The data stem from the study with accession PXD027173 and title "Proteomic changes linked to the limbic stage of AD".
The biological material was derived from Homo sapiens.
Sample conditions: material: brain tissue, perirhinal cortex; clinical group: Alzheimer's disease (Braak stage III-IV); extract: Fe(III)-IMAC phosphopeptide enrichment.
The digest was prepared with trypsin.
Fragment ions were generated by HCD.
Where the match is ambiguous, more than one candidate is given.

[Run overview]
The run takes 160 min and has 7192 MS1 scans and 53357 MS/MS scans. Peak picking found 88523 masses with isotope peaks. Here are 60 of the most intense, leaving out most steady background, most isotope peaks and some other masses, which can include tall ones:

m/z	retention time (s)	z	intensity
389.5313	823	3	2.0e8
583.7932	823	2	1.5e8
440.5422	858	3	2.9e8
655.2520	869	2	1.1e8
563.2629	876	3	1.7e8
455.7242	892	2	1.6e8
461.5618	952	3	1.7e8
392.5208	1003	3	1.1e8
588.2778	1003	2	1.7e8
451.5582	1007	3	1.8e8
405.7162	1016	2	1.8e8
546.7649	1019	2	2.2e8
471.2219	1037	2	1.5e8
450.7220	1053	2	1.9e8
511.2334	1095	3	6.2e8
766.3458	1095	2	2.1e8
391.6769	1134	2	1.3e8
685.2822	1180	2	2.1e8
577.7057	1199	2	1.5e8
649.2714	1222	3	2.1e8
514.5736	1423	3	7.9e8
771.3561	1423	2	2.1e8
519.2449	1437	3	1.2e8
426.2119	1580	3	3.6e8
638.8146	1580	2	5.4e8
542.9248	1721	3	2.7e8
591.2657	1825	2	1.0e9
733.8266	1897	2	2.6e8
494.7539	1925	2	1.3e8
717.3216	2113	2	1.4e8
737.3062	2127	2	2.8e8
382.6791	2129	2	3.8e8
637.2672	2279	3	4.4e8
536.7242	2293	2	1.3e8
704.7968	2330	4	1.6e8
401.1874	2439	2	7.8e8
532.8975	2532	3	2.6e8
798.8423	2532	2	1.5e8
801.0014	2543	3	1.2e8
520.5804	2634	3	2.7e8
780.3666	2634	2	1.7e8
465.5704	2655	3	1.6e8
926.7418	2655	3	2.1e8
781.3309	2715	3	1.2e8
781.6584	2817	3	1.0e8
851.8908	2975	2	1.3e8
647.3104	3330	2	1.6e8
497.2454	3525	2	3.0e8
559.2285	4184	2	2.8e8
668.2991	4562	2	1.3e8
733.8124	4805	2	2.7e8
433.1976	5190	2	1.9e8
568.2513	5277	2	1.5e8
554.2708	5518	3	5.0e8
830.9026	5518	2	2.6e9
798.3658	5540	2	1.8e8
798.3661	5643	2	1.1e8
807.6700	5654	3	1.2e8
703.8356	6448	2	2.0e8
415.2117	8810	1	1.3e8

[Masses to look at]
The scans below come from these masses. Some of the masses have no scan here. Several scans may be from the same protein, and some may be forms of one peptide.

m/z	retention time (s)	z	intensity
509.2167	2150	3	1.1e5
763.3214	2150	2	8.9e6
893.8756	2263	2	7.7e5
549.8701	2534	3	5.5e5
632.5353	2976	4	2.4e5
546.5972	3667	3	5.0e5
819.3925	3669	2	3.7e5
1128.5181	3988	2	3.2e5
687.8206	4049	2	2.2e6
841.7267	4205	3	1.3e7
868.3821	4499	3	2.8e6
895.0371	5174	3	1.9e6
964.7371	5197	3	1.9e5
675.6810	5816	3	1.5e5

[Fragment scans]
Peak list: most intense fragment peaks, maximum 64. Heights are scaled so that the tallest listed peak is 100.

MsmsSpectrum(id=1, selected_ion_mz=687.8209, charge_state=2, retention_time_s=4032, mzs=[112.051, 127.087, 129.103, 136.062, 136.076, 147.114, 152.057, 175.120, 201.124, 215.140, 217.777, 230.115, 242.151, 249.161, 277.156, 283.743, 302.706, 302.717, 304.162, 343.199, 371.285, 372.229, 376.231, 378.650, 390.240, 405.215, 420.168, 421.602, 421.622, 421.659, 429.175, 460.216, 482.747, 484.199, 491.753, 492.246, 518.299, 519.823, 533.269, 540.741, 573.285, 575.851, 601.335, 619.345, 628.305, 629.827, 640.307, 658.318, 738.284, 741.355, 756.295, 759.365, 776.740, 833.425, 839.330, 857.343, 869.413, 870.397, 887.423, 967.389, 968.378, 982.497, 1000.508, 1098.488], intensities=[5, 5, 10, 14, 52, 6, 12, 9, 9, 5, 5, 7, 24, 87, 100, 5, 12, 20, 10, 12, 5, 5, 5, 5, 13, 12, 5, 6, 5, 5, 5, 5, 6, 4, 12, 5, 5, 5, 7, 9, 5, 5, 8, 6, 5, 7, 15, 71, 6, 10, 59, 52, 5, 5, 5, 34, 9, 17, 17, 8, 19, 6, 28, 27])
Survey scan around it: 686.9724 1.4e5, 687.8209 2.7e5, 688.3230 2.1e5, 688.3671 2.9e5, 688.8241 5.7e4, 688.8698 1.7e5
Assigned peaks:
| m/z | ion |
|---|---|
| 136.08 | immonium Y |
| 175.12 | y1 |
| 230.12 | internal QT |
| 242.15 | internal LQ |
| 249.16 | a2 |
| 277.16 | b2 |
| 304.16 | y2 |
| 343.20 | internal LQT |
| 372.23 | b3-H2O |
| 378.65 | y6++ |
| 390.24 | b3 |
| 405.22 | internal YLQ |
| 420.17 | y7-H2O++ |
| 429.18 | y7++ |
| 460.22 | y4-H3PO4 |
| 484.20 | y8-H2O++ |
| 518.30 | b4 |
| 540.74 | y9-H2O++ |
| 601.34 | b5-H2O |
| 619.35 | b5 |
| 658.32 | y6-H3PO4 |
| 738.28 | y6-H2O |
| 756.30 | y6 |
| 759.37 | y7-H3PO4 |
| 839.33 | y7-H2O |
| 857.34 | y7 |
| 887.42 | y8-H3PO4 |
| 967.39 | y8-H2O |
| 968.38 | y8-NH3 |
| 1000.51 | y9-H3PO4 |
| 1098.49 | y9 |
Putative peptide: LYLQTPTSS[Phospho]ER
ID confidence: uncertain, 50%
Not ruled out: LYLQTPTS[Phospho]SER [uncertain, 45%]

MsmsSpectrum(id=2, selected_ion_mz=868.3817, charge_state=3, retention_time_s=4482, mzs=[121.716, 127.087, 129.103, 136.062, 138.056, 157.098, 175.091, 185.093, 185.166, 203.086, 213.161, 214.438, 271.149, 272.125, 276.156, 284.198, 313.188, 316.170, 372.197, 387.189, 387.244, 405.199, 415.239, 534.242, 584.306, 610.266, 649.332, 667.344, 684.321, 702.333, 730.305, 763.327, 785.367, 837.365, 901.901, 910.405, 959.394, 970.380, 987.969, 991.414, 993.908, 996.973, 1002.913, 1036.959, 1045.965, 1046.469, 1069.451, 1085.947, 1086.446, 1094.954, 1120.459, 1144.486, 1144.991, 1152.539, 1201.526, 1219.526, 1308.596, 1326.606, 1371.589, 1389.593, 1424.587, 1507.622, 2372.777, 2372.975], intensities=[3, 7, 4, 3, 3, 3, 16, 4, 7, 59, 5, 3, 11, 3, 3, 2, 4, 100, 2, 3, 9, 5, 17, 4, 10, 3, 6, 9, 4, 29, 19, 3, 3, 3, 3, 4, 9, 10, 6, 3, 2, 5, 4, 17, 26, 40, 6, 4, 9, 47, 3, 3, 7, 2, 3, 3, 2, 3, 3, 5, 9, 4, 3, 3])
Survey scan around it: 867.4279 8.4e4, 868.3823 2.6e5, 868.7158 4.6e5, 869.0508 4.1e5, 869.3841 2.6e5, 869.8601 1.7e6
Assigned peaks:
| m/z | ion |
|---|---|
| 129.10 | y1-H2O |
| 157.10 | internal PS-CO |
| 175.09 | a2 |
| 185.09 | internal PS |
| 185.17 | internal IV-CO |
| 203.09 | b2 |
| 213.16 | internal IV |
| 272.13 | internal PSS |
| 276.16 | y2 |
| 313.19 | internal PSK |
| 316.17 | b3 |
| 387.19 | y3-H2O |
| 387.24 | a4 |
| 405.20 | y3 |
| 415.24 | b4 |
| 534.24 | y4 |
| 584.31 | internal PSSPSK |
| 684.32 | y6-H2O |
| 702.33 | y6 |
| 763.33 | y20+++ |
| 785.37 | y7-H3PO4 |
| 910.41 | y16-H3PO4++ |
| 959.39 | y16++ |
| 970.38 | y8 |
| 991.41 | b18-NH3++ |
| 993.91 | y17-H2O++ |
| 1002.91 | y17++ |
| 1045.97 | y19-H3PO4++ |
| 1046.47 | y19-H3PO4++ iso1 |
| 1069.45 | y9 |
| 1085.95 | y19-H2O++ |
| 1086.45 | y19-NH3++ |
| 1094.95 | y19++ |
| 1144.49 | y20++ |
| 1144.99 | y20++ iso1 |
| 1326.61 | y12-H3PO4 |
| 1424.59 | y12 |
| 1507.62 | y13-H3PO4 |
Putative peptide: AMIVPSSPSKT[Phospho]PEEVST[Phospho]PAEEEK
ID confidence: uncertain, 45%
Not ruled out: AMIVPSSPS[Phospho]KTPEEVST[Phospho]PAEEEK [outside chance, 25%]; AMIVPSSPSKT[Phospho]PEEVS[Phospho]TPAEEEK [outside chance, 15%]; AMIVPSSPS[Phospho]KTPEEVS[Phospho]TPAEEEK [outside chance, 10%]

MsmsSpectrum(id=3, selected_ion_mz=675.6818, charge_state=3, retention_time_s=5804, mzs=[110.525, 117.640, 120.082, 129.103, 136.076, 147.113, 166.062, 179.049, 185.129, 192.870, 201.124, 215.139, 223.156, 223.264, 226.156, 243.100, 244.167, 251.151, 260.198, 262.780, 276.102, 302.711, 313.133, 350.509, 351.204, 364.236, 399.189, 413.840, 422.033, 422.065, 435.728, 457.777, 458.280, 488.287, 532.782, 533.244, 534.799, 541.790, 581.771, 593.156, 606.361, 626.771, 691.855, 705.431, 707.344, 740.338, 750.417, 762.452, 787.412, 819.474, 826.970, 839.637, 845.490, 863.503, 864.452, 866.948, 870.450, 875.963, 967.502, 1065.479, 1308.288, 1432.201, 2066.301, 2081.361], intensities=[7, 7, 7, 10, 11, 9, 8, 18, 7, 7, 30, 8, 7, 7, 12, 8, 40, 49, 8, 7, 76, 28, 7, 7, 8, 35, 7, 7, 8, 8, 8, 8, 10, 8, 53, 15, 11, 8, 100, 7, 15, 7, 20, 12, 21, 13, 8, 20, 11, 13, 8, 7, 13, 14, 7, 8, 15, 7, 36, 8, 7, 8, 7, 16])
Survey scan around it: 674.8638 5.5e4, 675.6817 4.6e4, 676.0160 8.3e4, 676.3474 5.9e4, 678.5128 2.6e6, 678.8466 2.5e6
Assigned peaks:
| m/z | ion |
|---|---|
| 120.08 | immonium F |
| 129.10 | y1-H2O |
| 147.11 | y1 |
| 223.16 | a2 |
| 226.16 | y2-H2O |
| 244.17 | y2 |
| 251.15 | b2 |
| 364.24 | b3 |
| 435.73 | y8-H3PO4++ |
| 488.29 | y4 |
| 532.78 | y10-H3PO4++ |
| 533.24 | y9++ |
| 581.77 | y10++ |
| 606.36 | b5 |
| 705.43 | b6 |
| 762.45 | b7 |
| 787.41 | y7 |
| 845.49 | b8-H2O |
| 863.50 | b8 |
| 870.45 | y8-H3PO4 |
| 967.50 | y9-H3PO4 |
| 1065.48 | y9 |
Putative peptide: LHIIEVGTPPT[Phospho]GNQPFPK
ID confidence: secure, 99%

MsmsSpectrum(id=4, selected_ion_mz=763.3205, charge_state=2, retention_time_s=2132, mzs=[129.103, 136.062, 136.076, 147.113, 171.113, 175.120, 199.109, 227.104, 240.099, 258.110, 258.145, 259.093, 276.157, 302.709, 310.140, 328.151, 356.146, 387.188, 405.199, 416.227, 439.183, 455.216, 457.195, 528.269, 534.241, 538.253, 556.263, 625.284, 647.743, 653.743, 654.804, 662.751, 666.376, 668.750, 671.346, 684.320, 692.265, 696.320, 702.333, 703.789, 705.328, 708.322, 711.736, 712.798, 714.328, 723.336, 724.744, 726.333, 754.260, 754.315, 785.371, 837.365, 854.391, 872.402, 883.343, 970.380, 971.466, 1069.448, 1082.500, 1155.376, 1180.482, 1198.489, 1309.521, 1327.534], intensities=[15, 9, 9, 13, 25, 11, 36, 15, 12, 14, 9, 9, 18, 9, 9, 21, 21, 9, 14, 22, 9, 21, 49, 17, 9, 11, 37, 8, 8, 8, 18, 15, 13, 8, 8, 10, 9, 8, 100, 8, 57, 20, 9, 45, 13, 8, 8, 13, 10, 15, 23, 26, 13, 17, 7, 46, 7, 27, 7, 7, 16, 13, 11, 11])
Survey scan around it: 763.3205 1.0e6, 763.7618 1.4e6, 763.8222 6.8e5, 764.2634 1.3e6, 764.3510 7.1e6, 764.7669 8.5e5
Assigned peaks:
| m/z | ion |
|---|---|
| 129.10 | y1-H2O |
| 147.11 | y1 |
| 171.11 | a2 |
| 199.11 | b2 |
| 227.10 | internal PE |
| 258.15 | y2-H2O |
| 259.09 | internal EE |
| 276.16 | y2 |
| 310.14 | b3-H2O |
| 328.15 | b3 |
| 356.15 | internal PEE |
| 387.19 | y3-H2O |
| 405.20 | y3 |
| 439.18 | b4-H2O |
| 455.22 | internal PEEV |
| 457.20 | b4 |
| 528.27 | a5 |
| 534.24 | y4 |
| 538.25 | b5-H2O |
| 556.26 | b5 |
| 625.28 | b6-H2O |
| 684.32 | y6-H2O |
| 702.33 | y6 |
| 703.79 | y12-H2O++ |
| 712.80 | y12++ |
| 714.33 | p-H3PO4++ |
| 726.33 | b7-H3PO4 |
| 754.32 | p-H2O++ |
| 785.37 | y7-H3PO4 |
| 872.40 | y8-H3PO4 |
| 883.34 | y7 |
| 970.38 | y8 |
| 971.47 | y9-H3PO4 |
| 1069.45 | y9 |
| 1180.48 | y10-H2O |
| 1198.49 | y10 |
| 1309.52 | y11-H2O |
| 1327.53 | y11 |
Putative peptide: TPEEVST[Phospho]PAEEEK
ID confidence: secure, 98%

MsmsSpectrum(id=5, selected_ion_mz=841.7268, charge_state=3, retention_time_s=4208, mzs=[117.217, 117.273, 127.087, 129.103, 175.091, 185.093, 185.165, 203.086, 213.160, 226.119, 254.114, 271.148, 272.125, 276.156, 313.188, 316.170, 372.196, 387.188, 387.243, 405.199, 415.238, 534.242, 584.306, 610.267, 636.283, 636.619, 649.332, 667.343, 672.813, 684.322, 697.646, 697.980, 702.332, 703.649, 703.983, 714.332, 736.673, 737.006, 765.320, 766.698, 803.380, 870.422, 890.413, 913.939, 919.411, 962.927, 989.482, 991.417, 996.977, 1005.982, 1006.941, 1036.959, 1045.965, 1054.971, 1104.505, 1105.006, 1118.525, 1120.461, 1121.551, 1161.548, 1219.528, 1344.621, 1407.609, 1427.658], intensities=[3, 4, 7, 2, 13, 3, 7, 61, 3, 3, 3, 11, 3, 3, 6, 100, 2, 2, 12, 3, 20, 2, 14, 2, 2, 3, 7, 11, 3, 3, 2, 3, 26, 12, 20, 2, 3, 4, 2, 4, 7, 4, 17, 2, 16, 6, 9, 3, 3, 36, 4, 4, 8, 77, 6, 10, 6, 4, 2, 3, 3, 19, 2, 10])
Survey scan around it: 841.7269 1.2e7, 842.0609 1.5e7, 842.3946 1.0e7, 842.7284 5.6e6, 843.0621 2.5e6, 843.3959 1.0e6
Relative to scan 4, this peptide measures about 997.53 Da heavier. The peaks in common include that scan's y2, y3, y4 and y6.
Assigned peaks:
| m/z | ion |
|---|---|
| 129.10 | y1-H2O |
| 175.09 | a2 |
| 185.09 | internal PS |
| 185.17 | internal IV-CO |
| 203.09 | b2 |
| 213.16 | internal IV |
| 254.11 | internal PSS-H2O |
| 272.13 | internal PSS |
| 276.16 | y2 |
| 313.19 | internal PSK |
| 316.17 | b3 |
| 387.19 | y3-H2O |
| 387.24 | a4 |
| 405.20 | y3 |
| 415.24 | b4 |
| 534.24 | y4 |
| 584.31 | internal PSSPSK |
| 672.81 | y12++ |
| 684.32 | y6-H2O |
| 702.33 | y6 |
| 714.33 | y13-H3PO4++ |
| 736.67 | y20+++ |
| 737.01 | y20+++ iso1 |
| 803.38 | y7 |
| 890.41 | y8 |
| 913.94 | y17-H3PO4++ |
| 919.41 | y16++ |
| 962.93 | y17++ |
| 989.48 | y9 |
| 1005.98 | y19-H3PO4++ |
| 1045.97 | y19-H2O++ |
| 1054.97 | y19++ |
| 1104.51 | y20++ |
| 1105.01 | y20++ iso1 |
| 1118.53 | y10 |
| 1161.55 | b11-H2O |
| 1344.62 | y12 |
| 1427.66 | y13-H3PO4 |
Putative peptide: AMIVPSSPSKT[Phospho]PEEVSTPAEEEK
ID confidence: probable, 90%
Not ruled out: AMIVPSSPS[Phospho]KTPEEVSTPAEEEK [outside chance, 5%]

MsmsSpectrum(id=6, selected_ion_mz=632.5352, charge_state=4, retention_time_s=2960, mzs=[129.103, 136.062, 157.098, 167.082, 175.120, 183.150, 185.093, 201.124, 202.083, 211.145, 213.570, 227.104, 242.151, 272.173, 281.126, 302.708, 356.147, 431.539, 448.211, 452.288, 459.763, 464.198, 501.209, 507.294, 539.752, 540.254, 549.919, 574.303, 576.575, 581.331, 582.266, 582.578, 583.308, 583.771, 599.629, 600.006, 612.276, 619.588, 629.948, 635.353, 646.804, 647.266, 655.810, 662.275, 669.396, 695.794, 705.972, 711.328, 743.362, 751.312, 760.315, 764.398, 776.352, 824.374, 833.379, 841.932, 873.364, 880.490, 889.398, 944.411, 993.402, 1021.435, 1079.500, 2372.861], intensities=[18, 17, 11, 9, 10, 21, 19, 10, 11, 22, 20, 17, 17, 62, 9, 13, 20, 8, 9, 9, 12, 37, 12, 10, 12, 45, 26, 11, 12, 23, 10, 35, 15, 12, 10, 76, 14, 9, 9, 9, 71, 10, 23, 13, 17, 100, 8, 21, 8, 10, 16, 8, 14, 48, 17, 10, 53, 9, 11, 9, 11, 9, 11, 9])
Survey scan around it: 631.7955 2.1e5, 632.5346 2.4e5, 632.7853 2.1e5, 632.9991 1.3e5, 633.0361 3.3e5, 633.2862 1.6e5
Assigned peaks:
| m/z | ion |
|---|---|
| 157.10 | internal SP-CO |
| 167.08 | internal SP-H2O |
| 175.12 | y1 |
| 183.15 | internal PI-CO |
| 185.09 | internal SP |
| 202.08 | b3 |
| 211.15 | internal PI |
| 227.10 | internal EP |
| 242.15 | internal IQ |
| 272.17 | y2 |
| 281.13 | b4-H2O |
| 356.15 | internal EPE |
| 452.29 | internal PIIQ |
| 464.20 | y11+++ |
| 507.29 | b6-H2O |
| 581.33 | internal PIIQE |
| 582.27 | y19++++ |
| 582.58 | y14+++ |
| 635.35 | b7-H2O |
| 646.80 | y11-H3PO4++ |
| 647.27 | y10++ |
| 695.79 | y11++ |
| 705.97 | y17+++ |
| 711.33 | y12-H3PO4++ |
| 751.31 | y12-H2O++ |
| 760.32 | y12++ |
| 764.40 | b8-H2O |
| 824.37 | y14-H3PO4++ |
| 873.36 | y14++ |
| 993.40 | y16-NH3++ |
| 1079.50 | b20-H3PO4++ |
Putative peptide: GGSPIIQEPEEPSEHREESS[Phospho]PR
ID confidence: favoured, 65%
Not ruled out: GGSPIIQEPEEPSEHREES[Phospho]SPR [outside chance, 10%]; GGSPIIQEPEEPS[Phospho]EHREESSPR [outside chance, 10%]

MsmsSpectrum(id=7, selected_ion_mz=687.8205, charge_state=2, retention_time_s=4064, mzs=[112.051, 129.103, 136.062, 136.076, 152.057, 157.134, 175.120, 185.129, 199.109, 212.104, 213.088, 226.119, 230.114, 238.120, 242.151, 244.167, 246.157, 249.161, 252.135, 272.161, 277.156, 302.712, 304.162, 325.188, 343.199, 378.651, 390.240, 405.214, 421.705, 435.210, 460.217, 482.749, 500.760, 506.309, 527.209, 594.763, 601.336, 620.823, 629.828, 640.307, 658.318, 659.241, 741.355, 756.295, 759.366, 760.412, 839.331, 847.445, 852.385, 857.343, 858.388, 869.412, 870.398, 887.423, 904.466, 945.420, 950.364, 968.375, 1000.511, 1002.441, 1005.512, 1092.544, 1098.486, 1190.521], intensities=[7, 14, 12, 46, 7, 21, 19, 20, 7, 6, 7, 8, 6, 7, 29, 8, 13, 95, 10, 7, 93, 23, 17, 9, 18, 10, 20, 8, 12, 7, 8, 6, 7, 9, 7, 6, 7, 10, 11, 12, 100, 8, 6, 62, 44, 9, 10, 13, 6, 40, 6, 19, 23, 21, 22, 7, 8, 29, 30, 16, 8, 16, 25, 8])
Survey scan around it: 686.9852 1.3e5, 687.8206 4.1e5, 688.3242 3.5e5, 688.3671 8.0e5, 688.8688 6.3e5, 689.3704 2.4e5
Assigned peaks:
| m/z | ion |
|---|---|
| 136.08 | immonium Y |
| 175.12 | y1 |
| 199.11 | internal TP |
| 212.10 | internal QT-H2O |
| 230.11 | internal QT |
| 242.15 | internal LQ |
| 249.16 | a2 |
| 277.16 | b2 |
| 304.16 | y2 |
| 325.19 | internal LQT-H2O |
| 343.20 | internal LQT |
| 378.65 | y6++ |
| 390.24 | b3 |
| 405.21 | internal YLQ |
| 460.22 | y4-H3PO4 |
| 500.76 | y9-H3PO4++ |
| 601.34 | b5-H2O |
| 658.32 | y6-H3PO4 |
| 659.24 | y5 |
| 756.30 | y6 |
| 759.37 | y7-H3PO4 |
| 839.33 | y7-H2O |
| 857.34 | y7 |
| 887.42 | y8-H3PO4 |
| 968.38 | y8-NH3 |
| 1000.51 | y9-H3PO4 |
| 1098.49 | y9 |
Putative peptide: LYLQTPTSS[Phospho]ER
ID confidence: favoured, 65%
Not ruled out: LYLQTPTS[Phospho]SER [outside chance, 30%]

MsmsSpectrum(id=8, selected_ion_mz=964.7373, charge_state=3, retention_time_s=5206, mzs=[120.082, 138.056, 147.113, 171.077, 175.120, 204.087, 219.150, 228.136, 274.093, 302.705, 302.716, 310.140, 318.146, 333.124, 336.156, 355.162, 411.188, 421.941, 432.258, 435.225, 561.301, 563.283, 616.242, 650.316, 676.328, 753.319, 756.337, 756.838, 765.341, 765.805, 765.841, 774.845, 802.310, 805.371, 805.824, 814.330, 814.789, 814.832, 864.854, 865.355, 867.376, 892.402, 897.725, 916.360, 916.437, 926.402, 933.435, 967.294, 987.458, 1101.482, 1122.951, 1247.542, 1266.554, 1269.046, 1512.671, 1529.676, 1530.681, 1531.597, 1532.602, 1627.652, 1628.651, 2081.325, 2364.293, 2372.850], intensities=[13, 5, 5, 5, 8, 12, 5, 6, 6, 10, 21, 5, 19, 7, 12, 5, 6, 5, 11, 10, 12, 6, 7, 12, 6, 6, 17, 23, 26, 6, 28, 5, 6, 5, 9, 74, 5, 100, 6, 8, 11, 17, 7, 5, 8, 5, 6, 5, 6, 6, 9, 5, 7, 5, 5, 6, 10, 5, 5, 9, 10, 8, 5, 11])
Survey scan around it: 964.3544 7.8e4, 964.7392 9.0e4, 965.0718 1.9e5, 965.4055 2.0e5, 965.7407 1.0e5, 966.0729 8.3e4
Assigned peaks:
| m/z | ion |
|---|---|
| 120.08 | immonium F |
| 171.08 | b2-H2O |
| 175.12 | y1 |
| 228.14 | internal VQ |
| 310.14 | internal PPD |
| 318.15 | b3-H2O |
| 333.12 | internal AC[Carbamidomethyl]T |
| 336.16 | b3 |
| 355.16 | internal PADA |
| 411.19 | internal TPPD |
| 432.26 | y4 |
| 435.23 | b4 |
| 561.30 | y5 |
| 563.28 | b5 |
| 616.24 | internal PADAC[Carbamidomethyl]T |
| 650.32 | b6 |
| 676.33 | y6 |
| 765.34 | y15-H3PO4++ |
| 765.81 | y14++ |
| 765.84 | y15-H3PO4++ iso1 |
| 805.37 | y7 |
| 805.82 | y15-NH3++ |
| 814.33 | y15++ |
| 814.83 | y15++ iso1 |
| 864.85 | y16++ |
| 865.36 | y16++ iso1 |
| 892.40 | y8 |
| 933.44 | b9 |
| 1247.54 | b12-H2O |
| 1529.68 | y15-H3PO4 |
| 1530.68 | y15-H3PO4 iso1 |
| 1627.65 | y15 |
| 1628.65 | y15 iso1 |
Putative peptide: STFVQSPADAC[Carbamidomethyl]TPPDTSS[Phospho]ASEDEGSLR
ID confidence: uncertain, 40%
Not ruled out: STFVQSPADAC[Carbamidomethyl]TPPDTS[Phospho]SASEDEGSLR [outside chance, 35%]; STFVQSPADAC[Carbamidomethyl]TPPDT[Phospho]SSASEDEGSLR [outside chance, 20%]

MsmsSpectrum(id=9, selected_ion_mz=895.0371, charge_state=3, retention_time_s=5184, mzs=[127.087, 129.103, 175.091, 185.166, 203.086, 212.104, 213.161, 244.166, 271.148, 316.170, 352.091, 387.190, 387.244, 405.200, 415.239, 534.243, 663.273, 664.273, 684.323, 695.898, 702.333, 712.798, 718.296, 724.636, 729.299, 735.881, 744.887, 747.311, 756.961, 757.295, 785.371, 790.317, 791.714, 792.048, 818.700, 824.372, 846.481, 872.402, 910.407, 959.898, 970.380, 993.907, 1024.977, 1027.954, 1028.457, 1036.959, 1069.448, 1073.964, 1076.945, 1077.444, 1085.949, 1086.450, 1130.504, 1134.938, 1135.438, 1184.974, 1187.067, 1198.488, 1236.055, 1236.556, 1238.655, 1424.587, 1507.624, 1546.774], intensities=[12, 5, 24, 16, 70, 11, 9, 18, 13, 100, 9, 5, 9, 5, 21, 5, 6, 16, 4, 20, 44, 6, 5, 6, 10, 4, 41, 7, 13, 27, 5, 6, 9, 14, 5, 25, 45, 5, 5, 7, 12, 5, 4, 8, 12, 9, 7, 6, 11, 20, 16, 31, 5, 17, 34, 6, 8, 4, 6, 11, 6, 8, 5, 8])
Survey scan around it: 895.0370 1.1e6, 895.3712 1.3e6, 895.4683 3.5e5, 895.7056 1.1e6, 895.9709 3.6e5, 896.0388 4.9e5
Against scan 5, this peptide measures about 159.93 Da heavier. Shared peaks include that scan's b2, b3, b4, y3, y4 and y6. Shifted by that mass, divided by the ion's charge: that scan's y19++ to 1134.94.
Assigned peaks:
| m/z | ion |
|---|---|
| 129.10 | y1-H2O |
| 175.09 | a2 |
| 185.17 | internal IV-CO |
| 203.09 | b2 |
| 213.16 | internal IV |
| 316.17 | b3 |
| 352.09 | internal PSS[Phospho] |
| 387.19 | y3-H2O |
| 387.24 | a4 |
| 405.20 | y3 |
| 415.24 | b4 |
| 534.24 | y4 |
| 664.27 | y11++ |
| 684.32 | y6-H2O |
| 702.33 | y6 |
| 712.80 | y12++ |
| 785.37 | y7-H3PO4 |
| 872.40 | y8-H3PO4 |
| 910.41 | y16-H3PO4++ |
| 970.38 | y8 |
| 993.91 | y17-H3PO4++ |
| 1069.45 | y9 |
| 1085.95 | y19-H3PO4++ |
| 1086.45 | y19-H3PO4++ iso1 |
| 1134.94 | y19++ |
| 1135.44 | y19++ iso1 |
| 1198.49 | y10 |
| 1424.59 | y12 |
| 1507.62 | y13-H3PO4 |
Putative peptide: AMIVPSS[Phospho]PSKT[Phospho]PEEVST[Phospho]PAEEEK
ID confidence: uncertain, 60%
Not ruled out: AMIVPSS[Phospho]PSKT[Phospho]PEEVS[Phospho]TPAEEEK [outside chance, 15%]; AMIVPSS[Phospho]PS[Phospho]KTPEEVST[Phospho]PAEEEK [outside chance, 15%]

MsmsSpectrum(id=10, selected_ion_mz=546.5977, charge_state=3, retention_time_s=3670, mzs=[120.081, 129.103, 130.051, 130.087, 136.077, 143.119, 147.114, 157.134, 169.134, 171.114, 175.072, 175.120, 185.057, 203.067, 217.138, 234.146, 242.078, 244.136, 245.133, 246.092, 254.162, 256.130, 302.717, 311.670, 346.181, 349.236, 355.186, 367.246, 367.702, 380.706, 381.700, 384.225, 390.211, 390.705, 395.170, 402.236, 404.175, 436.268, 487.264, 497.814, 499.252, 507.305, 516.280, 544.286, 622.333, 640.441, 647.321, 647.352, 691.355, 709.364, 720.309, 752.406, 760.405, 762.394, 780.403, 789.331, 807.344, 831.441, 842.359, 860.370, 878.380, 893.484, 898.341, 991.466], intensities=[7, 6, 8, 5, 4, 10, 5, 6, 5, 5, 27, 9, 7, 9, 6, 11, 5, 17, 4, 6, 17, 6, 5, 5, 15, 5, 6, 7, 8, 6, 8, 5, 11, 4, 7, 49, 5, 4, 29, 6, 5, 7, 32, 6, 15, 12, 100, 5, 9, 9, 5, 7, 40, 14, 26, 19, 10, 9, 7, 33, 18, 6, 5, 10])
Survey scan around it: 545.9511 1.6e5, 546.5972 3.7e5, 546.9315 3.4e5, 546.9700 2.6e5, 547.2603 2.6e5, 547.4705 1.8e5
Assigned peaks:
| m/z | ion |
|---|---|
| 129.10 | y1-H2O |
| 130.09 | y1-NH3 |
| 147.11 | y1 |
| 175.07 | internal DS-CO |
| 175.12 | b3-H2O++ |
| 185.06 | internal DS-H2O |
| 203.07 | internal DS |
| 217.14 | internal IM-CO |
| 234.15 | y2 |
| 245.13 | internal IM |
| 246.09 | internal MN |
| 254.16 | b2 |
| 256.13 | internal PAS |
| 311.67 | b6-H3PO4++ |
| 349.24 | b3-H2O |
| 355.19 | b7-H3PO4++ |
| 367.25 | b3 |
| 380.71 | y7++ |
| 384.23 | y4-H2O |
| 390.71 | b8-H3PO4++ |
| 395.17 | b7-H2O++ |
| 402.24 | y4 |
| 404.18 | b7++ |
| 436.27 | b4-H3PO4 |
| 499.25 | y5-NH3 |
| 507.31 | b5-H3PO4 |
| 516.28 | y5 |
| 622.33 | b6-H3PO4 |
| 647.32 | y6 |
| 709.36 | b7-H3PO4 |
| 720.31 | b6 |
| 760.41 | y7 |
| 780.40 | b8-H3PO4 |
| 789.33 | b7-H2O |
| 807.34 | b7 |
| 831.44 | y8 |
| 860.37 | b8-H2O |
| 878.38 | b8 |
| 893.48 | b9-H3PO4 |
| 991.47 | b9 |
Putative peptide: RPIS[Phospho]ADSAIMNPASK
ID confidence: secure, 99%

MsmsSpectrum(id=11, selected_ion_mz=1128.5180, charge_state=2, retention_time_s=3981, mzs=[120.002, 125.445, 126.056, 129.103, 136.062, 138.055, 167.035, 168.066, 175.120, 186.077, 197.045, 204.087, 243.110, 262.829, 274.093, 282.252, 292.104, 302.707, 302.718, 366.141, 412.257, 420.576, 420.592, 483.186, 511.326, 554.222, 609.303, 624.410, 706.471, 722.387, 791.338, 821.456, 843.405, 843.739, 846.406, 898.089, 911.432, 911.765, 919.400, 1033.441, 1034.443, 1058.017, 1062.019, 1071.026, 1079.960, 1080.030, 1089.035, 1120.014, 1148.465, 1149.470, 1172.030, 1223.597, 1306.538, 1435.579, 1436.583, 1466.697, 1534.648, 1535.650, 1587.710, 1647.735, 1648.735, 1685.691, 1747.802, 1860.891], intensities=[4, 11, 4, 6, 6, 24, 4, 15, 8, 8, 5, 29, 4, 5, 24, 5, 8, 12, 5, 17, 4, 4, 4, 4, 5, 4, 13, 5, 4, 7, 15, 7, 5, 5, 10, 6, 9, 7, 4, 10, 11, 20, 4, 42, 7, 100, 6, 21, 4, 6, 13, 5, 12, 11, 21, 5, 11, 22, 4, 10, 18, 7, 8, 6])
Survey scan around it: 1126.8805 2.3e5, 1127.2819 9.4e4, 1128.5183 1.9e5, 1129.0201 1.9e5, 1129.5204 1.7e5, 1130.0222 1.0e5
Assigned peaks:
| m/z | ion |
|---|---|
| 175.12 | y1 |
| 412.26 | b4-H3PO4 |
| 511.33 | b5-H3PO4 |
| 609.30 | b5 |
| 624.41 | b6-H3PO4 |
| 722.39 | b6 |
| 791.34 | y6 |
| 821.46 | b7 |
| 846.41 | b15++ |
| 919.40 | y7 |
| 1033.44 | y8 |
| 1034.44 | y8 iso1 |
| 1120.01 | p-NH3++ |
| 1148.47 | y9 |
| 1149.47 | y9 iso1 |
| 1223.60 | b11 |
| 1306.54 | y11 |
| 1435.58 | y12 |
| 1534.65 | y13 |
| 1647.74 | y14 |
| 1648.74 | y14 iso1 |
Putative peptide: KTS[Phospho]LVIVESADNQPETC[Carbamidomethyl]ER
ID confidence: uncertain, 55%
Not ruled out: KT[Phospho]SLVIVESADNQPETC[Carbamidomethyl]ER [uncertain, 45%]

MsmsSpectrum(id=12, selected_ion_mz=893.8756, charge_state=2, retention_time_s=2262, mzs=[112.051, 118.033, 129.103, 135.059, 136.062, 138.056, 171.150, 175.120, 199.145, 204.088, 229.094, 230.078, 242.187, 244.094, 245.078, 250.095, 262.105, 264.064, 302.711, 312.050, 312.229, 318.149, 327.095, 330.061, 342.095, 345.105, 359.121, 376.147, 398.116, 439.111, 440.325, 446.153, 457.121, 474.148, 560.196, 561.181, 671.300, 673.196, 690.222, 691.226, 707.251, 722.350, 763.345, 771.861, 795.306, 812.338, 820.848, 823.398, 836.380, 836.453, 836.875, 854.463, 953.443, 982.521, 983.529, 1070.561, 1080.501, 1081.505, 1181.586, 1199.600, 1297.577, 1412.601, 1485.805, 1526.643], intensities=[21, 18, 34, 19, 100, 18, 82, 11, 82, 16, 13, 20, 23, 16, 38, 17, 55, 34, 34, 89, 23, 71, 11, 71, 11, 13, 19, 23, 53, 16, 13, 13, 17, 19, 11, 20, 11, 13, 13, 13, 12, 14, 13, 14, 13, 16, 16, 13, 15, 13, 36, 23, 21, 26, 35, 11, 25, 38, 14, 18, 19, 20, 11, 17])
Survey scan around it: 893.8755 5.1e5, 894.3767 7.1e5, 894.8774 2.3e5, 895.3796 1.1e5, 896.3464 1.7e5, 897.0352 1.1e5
Assigned peaks:
| m/z | ion |
|---|---|
| 171.15 | a2 |
| 199.15 | b2 |
| 244.09 | y2-H2O |
| 245.08 | y2-NH3 |
| 262.11 | y2 |
| 312.23 | b3 |
| 359.12 | y3-NH3 |
| 376.15 | y3 |
| 440.33 | b4 |
| 446.15 | internal SEDN |
| 474.15 | y4-NH3 |
| 690.22 | y6-NH3 |
| 707.25 | y6 |
| 722.35 | b6 |
| 823.40 | b7 |
| 854.46 | b8-H3PO4 |
| 982.52 | b9-H3PO4 |
| 1080.50 | b9 |
Putative peptide: VVLKS[Phospho]DTEQSEDNNE
ID confidence: probable, 95%
Not ruled out: VVLKSDT[Phospho]EQSEDNNE [outside chance, 5%]

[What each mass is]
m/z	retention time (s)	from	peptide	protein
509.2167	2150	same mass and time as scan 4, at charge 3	TPEEVST[Phospho]PAEEEK	ANK2
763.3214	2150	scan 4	TPEEVST[Phospho]PAEEEK	ANK2
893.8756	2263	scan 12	VVLKS[Phospho]DTEQSEDNNE (site uncertain)	ANK2
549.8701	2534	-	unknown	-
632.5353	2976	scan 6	GGSPIIQEPEEPSEHREESS[Phospho]PR (site uncertain)	ANK2
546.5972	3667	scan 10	RPIS[Phospho]ADSAIMNPASK	CLTC
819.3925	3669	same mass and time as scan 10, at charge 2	RPIS[Phospho]ADSAIMNPASK	CLTC
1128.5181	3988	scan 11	KTS[Phospho]LVIVESADNQPETC[Carbamidomethyl]ER (site uncertain)	ANK2
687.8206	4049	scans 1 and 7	LYLQTPTSS[Phospho]ER (site uncertain)	ANK2
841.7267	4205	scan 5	AMIVPSSPSKT[Phospho]PEEVSTPAEEEK (site uncertain)	ANK2
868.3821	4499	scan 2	AMIVPSSPSKT[Phospho]PEEVST[Phospho]PAEEEK (site uncertain)	ANK2
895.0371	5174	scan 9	AMIVPSS[Phospho]PSKT[Phospho]PEEVST[Phospho]PAEEEK (site uncertain)	ANK2
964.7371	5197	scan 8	STFVQSPADAC[Carbamidomethyl]TPPDTSS[Phospho]ASEDEGSLR (site uncertain)	DIP2B
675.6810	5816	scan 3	LHIIEVGTPPT[Phospho]GNQPFPK	CLTC

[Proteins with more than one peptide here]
- Scans 1, 2, 4, 5, 6, 7, 9, 11 and 12: 6 peptides of Ankyrin-2 (ANK2, Q01484). These scans cover residues 3787-3861 and 3943-3957 of its 3957 residues.
- Scans 3 and 10: 2 peptides of Clathrin heavy chain 1 (CLTC, Q00610). These scans cover residues 64-78 and 228-245 of its 1675 residues.